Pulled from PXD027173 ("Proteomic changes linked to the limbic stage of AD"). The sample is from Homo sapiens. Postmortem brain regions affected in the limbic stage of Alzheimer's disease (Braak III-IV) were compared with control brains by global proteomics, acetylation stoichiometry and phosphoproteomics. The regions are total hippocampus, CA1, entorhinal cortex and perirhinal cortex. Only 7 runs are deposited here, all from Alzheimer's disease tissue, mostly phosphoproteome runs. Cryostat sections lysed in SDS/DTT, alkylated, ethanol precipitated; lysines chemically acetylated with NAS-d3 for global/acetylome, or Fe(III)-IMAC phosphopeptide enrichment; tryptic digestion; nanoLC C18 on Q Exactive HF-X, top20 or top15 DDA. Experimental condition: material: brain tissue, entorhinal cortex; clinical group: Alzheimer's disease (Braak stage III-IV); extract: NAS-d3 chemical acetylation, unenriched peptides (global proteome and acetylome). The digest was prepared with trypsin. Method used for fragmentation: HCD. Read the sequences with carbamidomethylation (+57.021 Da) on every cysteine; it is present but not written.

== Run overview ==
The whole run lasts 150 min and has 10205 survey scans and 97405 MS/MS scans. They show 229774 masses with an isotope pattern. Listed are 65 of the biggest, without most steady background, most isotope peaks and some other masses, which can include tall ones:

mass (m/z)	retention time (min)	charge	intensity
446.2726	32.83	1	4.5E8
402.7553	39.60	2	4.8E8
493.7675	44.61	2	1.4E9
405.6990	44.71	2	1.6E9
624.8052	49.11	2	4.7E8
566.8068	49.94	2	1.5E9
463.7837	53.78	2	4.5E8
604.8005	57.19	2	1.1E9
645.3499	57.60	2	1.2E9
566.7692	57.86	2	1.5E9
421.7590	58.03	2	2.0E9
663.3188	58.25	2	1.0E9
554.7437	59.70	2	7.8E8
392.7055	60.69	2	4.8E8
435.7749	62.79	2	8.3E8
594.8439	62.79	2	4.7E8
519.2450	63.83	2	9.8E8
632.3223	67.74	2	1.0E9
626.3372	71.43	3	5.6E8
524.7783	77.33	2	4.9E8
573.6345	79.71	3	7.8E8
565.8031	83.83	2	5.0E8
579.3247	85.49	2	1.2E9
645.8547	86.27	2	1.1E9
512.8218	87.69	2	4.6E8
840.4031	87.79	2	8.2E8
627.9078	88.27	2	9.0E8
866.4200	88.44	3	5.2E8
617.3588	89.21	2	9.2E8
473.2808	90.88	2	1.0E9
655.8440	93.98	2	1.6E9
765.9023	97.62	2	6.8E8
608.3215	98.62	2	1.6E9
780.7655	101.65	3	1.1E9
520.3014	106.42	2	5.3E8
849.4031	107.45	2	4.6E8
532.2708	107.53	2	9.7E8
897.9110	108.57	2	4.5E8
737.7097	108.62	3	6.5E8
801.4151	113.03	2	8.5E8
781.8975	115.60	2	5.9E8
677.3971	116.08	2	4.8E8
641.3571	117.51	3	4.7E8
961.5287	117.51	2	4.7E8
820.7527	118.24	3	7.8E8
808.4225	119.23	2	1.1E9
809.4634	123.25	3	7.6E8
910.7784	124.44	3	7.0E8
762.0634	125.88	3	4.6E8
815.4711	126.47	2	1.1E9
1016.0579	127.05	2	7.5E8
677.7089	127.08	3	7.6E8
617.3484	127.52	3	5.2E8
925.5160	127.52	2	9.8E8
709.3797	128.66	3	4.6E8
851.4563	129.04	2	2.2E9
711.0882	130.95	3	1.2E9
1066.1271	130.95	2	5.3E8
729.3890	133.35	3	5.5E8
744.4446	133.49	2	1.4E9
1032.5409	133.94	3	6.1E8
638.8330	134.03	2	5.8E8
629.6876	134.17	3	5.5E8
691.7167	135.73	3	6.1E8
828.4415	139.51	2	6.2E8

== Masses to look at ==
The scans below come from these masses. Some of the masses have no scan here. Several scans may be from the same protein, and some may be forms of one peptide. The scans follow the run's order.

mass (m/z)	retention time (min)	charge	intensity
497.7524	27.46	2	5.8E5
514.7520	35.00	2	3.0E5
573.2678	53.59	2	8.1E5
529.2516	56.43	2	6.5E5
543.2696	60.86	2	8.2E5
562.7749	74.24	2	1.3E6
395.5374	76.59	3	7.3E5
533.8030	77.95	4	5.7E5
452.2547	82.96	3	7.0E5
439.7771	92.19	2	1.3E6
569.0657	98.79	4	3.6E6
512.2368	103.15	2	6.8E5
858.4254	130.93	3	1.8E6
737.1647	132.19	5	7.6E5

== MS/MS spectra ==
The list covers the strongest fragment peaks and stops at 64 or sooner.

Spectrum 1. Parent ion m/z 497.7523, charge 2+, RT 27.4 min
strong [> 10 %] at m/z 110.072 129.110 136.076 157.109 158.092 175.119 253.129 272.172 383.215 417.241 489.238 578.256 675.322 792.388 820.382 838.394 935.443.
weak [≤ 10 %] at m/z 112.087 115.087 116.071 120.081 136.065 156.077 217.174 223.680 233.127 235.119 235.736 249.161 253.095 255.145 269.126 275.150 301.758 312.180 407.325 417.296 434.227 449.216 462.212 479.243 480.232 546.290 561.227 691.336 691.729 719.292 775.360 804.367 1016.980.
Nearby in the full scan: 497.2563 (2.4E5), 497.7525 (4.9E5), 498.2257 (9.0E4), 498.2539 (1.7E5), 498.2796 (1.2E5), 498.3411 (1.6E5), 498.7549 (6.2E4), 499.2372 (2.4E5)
Leading candidate: RYEELER
Confidence: strong, 90%
Ions assigned: 112.09 (Imm-R-17), 136.08 (Imm-Y), 157.11 (y1-18), 158.09 (y1-17), 175.12 (y1), 417.24 (y3), 449.22 (b3), 489.24 (precursor-17^2), 546.29 (y4), 561.23 (b4-17), 578.26 (b4), 675.32 (y5), 691.34 (b5), 792.39 (a6), 820.38 (b6), 838.39 (y6)

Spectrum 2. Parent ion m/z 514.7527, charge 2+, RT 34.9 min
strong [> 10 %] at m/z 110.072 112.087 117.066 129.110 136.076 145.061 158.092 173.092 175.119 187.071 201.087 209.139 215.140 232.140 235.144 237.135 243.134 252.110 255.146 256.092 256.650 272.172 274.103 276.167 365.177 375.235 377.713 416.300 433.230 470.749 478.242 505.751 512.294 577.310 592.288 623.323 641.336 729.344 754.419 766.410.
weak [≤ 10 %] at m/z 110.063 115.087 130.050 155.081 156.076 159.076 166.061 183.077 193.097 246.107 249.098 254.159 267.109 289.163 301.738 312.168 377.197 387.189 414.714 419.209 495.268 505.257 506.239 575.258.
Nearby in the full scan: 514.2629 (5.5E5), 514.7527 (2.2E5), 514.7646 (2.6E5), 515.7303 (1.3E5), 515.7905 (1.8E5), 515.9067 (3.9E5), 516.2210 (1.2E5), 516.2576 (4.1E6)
Leading candidate: EAVHNTAMR
Confidence: very strong, 99%
Source protein: NCK-interacting protein with SH3 domain (NCKIPSD, Q9NZQ3)
Ions assigned: 110.07 (Imm-H), 112.09 (Imm-R-17), 158.09 (y1-17), 173.09 (a2), 175.12 (y1), 183.08 (b2-18), 201.09 (b2), 365.18 (y6^2), 377.20 (y3), 414.71 (y7^2), 419.21 (b4-18), 478.24 (y4), 505.75 (precursor-18^2), 506.24 (precursor-17^2), 575.26 (y5-17), 592.29 (y5), 729.34 (y6)

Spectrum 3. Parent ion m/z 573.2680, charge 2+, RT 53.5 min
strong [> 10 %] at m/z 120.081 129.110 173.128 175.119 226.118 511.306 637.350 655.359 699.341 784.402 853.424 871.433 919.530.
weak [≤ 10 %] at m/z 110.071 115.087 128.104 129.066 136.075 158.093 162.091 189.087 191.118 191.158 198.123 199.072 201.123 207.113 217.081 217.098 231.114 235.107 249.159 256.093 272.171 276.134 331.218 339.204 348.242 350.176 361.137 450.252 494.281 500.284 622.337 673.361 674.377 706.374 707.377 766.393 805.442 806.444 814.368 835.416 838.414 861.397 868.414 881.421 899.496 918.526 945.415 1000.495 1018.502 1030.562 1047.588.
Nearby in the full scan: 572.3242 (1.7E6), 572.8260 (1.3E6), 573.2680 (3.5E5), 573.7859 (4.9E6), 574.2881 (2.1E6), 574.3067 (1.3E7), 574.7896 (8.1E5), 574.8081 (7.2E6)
Leading candidate: SLMDPNSPER
Confidence: weak, 60%
Source protein: Golgi to ER traffic protein 4 homolog (GET4, Q7L5D6), if the peptide is right
Ions assigned: 158.09 (y1-17), 173.13 (a2), 175.12 (y1), 201.12 (b2), 350.18 (y6^2), 699.34 (y6), 814.37 (y7), 945.42 (y8)

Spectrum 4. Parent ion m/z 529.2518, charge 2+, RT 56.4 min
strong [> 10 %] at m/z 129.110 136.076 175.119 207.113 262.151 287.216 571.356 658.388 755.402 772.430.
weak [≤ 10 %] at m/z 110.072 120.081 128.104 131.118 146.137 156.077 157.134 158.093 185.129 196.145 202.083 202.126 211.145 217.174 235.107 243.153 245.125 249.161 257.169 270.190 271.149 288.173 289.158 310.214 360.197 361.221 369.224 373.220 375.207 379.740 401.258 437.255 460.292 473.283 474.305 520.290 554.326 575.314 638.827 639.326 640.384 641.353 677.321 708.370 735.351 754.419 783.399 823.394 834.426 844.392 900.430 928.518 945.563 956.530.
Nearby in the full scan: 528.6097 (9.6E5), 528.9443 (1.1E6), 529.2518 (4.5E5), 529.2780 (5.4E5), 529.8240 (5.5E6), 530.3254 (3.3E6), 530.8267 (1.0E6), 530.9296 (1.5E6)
Leading candidate: AYDSTFPTR
Confidence: moderate, 70%
Source protein: Cytosolic purine 5'-nucleotidase (NT5C2, P49902), if the peptide is right
Ions assigned: 120.08 (Imm-F), 136.08 (Imm-Y), 158.09 (y1-17), 175.12 (y1), 207.11 (a2), 235.11 (b2), 373.22 (y3), 520.29 (y4), 708.37 (y6), 823.39 (y7)

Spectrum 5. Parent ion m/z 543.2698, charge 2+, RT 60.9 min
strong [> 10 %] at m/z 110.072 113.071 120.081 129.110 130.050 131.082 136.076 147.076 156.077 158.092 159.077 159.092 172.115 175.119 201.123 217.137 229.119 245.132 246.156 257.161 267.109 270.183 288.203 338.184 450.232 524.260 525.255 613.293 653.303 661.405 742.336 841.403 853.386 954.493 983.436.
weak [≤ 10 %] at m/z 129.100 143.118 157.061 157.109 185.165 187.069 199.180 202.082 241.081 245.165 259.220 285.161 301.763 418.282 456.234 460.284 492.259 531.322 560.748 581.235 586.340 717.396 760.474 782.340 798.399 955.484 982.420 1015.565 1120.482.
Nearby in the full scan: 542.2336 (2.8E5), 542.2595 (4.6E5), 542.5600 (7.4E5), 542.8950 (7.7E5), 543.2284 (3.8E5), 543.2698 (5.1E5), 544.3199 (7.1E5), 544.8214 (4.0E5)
Leading candidate: MLVEYSTSR
Confidence: very strong, 99%
Source protein: Golgi to ER traffic protein 4 homolog (GET4, Q7L5D6)
Ions assigned: 136.08 (Imm-Y), 157.11 (y1-18), 158.09 (y1-17), 175.12 (y1), 217.14 (a2), 245.13 (b2), 450.23 (y4), 613.29 (y5), 742.34 (y6), 841.40 (y7), 954.49 (y8)

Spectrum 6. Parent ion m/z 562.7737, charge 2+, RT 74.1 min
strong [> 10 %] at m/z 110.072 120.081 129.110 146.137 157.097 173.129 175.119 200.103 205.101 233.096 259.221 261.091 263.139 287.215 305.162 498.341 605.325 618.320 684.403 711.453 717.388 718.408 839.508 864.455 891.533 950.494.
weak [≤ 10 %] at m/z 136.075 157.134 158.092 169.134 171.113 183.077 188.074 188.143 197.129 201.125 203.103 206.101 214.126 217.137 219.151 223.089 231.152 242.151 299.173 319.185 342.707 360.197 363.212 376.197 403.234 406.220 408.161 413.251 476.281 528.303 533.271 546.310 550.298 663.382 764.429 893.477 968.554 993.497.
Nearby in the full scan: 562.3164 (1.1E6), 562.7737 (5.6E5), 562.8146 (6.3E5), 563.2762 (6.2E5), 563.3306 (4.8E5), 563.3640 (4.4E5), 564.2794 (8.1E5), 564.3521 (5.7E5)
Leading candidate: MEFVSEVQR
Confidence: very strong, 99%
Source protein: Small ribosomal subunit protein mS26 (MRPS26, Q9BYN8)
Ions assigned: 120.08 (Imm-F), 158.09 (y1-17), 175.12 (y1), 233.10 (a2), 261.09 (b2), 408.16 (b3), 618.32 (y5), 717.39 (y6), 864.46 (y7), 993.50 (y8)

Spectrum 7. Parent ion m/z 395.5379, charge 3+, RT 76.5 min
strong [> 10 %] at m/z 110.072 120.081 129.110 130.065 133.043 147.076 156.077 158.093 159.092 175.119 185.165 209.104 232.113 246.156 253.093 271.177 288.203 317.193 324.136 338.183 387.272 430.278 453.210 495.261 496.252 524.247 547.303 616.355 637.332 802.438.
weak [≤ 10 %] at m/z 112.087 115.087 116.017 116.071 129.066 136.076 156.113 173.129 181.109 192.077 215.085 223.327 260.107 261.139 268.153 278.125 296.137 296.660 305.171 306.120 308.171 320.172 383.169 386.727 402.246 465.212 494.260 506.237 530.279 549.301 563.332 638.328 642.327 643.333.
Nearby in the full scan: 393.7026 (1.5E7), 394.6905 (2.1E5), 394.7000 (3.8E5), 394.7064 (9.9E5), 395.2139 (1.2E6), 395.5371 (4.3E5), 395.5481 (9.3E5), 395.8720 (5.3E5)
Leading candidate: SSAHWWLAAR
Confidence: very strong, 99%
Source protein: NCK-interacting protein with SH3 domain (NCKIPSD, Q9NZQ3)
Ions assigned: 110.07 (Imm-H), 112.09 (Imm-R-17), 147.08 (a2), 158.09 (y1-17), 159.09 (Imm-W), 175.12 (y1), 246.16 (y2), 278.13 (SAH-18 internal), 296.14 (SAH internal), 317.19 (y3), 383.17 (b4), 430.28 (y4), 616.36 (y5), 802.44 (y6)

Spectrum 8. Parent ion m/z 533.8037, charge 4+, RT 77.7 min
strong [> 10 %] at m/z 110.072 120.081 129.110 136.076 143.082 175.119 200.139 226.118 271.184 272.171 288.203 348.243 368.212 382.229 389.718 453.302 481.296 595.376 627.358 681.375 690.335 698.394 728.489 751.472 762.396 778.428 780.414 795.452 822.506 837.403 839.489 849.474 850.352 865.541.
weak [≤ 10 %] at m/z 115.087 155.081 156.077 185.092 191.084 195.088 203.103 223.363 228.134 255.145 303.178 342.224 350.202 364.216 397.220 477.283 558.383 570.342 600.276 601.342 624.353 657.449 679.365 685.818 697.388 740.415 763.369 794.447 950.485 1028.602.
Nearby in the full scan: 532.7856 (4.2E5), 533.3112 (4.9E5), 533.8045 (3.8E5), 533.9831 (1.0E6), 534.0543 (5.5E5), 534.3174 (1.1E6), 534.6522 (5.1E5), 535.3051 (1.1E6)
Leading candidate: no confident match

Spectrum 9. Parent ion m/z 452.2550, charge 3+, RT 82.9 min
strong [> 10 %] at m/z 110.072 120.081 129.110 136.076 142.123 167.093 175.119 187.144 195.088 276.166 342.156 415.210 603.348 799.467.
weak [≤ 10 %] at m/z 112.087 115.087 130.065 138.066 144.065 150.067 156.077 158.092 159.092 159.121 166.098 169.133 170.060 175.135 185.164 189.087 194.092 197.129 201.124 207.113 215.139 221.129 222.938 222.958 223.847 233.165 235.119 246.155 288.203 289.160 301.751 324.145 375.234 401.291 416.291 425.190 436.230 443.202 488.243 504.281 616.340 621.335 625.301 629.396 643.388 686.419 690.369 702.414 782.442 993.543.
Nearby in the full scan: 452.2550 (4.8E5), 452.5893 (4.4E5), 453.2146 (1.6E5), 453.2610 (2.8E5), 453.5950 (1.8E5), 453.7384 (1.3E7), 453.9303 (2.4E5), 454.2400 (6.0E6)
Leading candidate: ITFGHPVVESLR
Confidence: very strong, 99%
Source protein: Ribulose-phosphate 3-epimerase (RPE, Q96AT9) (or a close relative)
Ions assigned: 110.07 (Imm-H), 112.09 (Imm-R-17), 120.08 (Imm-F), 158.09 (y1-17), 167.09 (GH-28 internal), 175.12 (y1), 187.14 (a2), 195.09 (GH internal), 197.13 (b2-18), 201.12 (SL internal), 215.14 (b2), 235.12 (HP internal), 288.20 (y2), 342.16 (FGH internal), 375.23 (y3), 443.20 (TFGH internal), 504.28 (y4), 603.35 (y5), 621.34 (y11^2), 702.41 (y6), 782.44 (y7-17), 799.47 (y7), 993.54 (y9)

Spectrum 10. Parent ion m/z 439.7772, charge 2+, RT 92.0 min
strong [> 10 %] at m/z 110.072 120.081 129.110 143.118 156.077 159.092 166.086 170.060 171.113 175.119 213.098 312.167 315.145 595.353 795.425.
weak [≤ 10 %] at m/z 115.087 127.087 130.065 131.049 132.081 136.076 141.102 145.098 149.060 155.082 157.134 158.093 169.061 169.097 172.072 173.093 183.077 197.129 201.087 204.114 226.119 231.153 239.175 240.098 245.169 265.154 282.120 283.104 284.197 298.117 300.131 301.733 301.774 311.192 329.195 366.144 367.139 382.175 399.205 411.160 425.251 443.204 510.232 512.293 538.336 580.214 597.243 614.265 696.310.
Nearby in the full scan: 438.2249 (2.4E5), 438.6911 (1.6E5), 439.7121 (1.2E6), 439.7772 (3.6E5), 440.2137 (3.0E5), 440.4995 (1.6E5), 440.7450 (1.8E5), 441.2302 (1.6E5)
Leading candidate: VAIGIIVGH
Confidence: very strong, 99%
Source protein: NCK-interacting protein with SH3 domain (NCKIPSD, Q9NZQ3)
Ions assigned: 110.07 (Imm-H), 143.12 (a2), 156.08 (y1), 171.11 (b2), 213.10 (y2), 284.20 (b3), 312.17 (y3), 425.25 (y4), 538.34 (y5), 595.35 (y6)

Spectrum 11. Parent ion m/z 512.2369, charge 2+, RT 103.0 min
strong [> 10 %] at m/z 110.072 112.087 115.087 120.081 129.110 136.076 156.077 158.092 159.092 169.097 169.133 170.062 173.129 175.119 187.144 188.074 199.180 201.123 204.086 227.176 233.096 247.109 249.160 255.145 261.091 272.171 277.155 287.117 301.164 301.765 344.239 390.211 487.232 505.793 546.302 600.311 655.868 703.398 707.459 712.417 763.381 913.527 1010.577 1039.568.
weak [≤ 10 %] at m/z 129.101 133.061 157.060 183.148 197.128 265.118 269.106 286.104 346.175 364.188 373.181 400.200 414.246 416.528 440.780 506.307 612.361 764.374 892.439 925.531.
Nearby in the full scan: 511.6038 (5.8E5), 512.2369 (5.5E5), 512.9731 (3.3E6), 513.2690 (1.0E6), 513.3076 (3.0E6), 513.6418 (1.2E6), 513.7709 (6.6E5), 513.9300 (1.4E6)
Leading candidate: MEYLSLMH
Confidence: very strong, 99%
Source protein: NCK-interacting protein with SH3 domain (NCKIPSD, Q9NZQ3)
Ions assigned: 110.07 (Imm-H), 136.08 (Imm-Y), 156.08 (y1), 233.10 (a2), 261.09 (b2), 269.11 (y2-18), 287.12 (y2), 346.18 (YLS-18 internal), 364.19 (YLS internal), 400.20 (y3), 487.23 (y4), 600.31 (y5), 763.38 (y6)

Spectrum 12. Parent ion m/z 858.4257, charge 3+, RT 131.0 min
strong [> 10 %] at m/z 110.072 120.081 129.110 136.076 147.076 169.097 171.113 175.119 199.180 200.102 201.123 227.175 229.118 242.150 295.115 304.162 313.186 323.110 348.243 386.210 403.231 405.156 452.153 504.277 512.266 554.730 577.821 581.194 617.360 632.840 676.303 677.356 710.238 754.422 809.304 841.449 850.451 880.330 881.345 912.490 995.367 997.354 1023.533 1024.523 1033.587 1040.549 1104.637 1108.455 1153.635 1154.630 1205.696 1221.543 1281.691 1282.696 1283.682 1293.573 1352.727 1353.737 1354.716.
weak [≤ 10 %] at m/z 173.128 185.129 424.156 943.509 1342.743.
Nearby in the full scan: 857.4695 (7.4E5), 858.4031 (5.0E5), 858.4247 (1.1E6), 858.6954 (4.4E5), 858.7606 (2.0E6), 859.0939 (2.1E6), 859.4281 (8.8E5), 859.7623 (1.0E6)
Leading candidate: none found

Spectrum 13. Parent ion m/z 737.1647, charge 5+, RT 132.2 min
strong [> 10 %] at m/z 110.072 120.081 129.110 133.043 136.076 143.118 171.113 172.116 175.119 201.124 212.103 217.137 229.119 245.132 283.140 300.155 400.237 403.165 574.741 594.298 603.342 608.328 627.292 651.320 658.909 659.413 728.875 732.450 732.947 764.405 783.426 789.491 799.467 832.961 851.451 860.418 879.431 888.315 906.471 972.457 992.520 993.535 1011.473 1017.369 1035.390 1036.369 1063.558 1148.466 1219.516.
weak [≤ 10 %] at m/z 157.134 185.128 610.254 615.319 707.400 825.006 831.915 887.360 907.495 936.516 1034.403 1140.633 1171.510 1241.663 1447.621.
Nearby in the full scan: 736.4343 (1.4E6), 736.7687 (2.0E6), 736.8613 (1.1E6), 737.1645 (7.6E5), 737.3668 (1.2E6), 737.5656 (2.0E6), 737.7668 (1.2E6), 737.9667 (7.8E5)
Relative to scan 9, the neutral mass is about 2327.04 Da heavier. Shared peaks include that scan's y1, y5, y7 and y9.
Leading candidate: MLDSGADYLHLDVMDGHFVPNITFGHPVVESLR
Confidence: strong, 90%
Source protein: Ribulose-phosphate 3-epimerase (RPE, Q96AT9) (or a close relative)
Ions assigned: 110.07 (Imm-H), 120.08 (Imm-F), 136.08 (Imm-Y), 175.12 (y1), 217.14 (a2), 245.13 (b2), 400.24 (y7^2), 403.17 (VMDG internal), 603.34 (y5), 783.43 (y14^2), 799.47 (y7), 832.96 (y15^2), 936.52 (y8), 993.54 (y9), 1241.66 (y11)

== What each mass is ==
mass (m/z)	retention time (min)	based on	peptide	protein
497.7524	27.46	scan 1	RYEELER	-
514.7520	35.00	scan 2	EAVHNTAMR	NCKIPSD
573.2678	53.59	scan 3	SLMDPNSPER (uncertain)	GET4, if the peptide is right
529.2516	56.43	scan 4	AYDSTFPTR (uncertain)	NT5C2, if the peptide is right
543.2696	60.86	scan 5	MLVEYSTSR	GET4
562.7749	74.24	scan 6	MEFVSEVQR	MRPS26
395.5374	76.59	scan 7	SSAHWWLAAR	NCKIPSD
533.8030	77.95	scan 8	unlabelled	-
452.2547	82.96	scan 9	ITFGHPVVESLR	RPE (or a close relative)
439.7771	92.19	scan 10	VAIGIIVGH	NCKIPSD
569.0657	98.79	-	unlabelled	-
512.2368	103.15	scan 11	MEYLSLMH	NCKIPSD
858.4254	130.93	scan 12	unlabelled	-
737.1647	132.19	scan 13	MLDSGADYLHLDVMDGHFVPNITFGHPVVESLR	RPE (or a close relative)

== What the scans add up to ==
- Scans 2, 7, 10 and 11: 4 peptides of NCK-interacting protein with SH3 domain (NCKIPSD, Q9NZQ3). These scans cover residues 30-39, 72-80, 333-341 and 658-665 of its 722 residues.
- Scans 9 and 13: 2 peptides of Ribulose-phosphate 3-epimerase (RPE, Q96AT9). These scans cover residues 26-58 of its 228 residues. Each could also come from a close relative.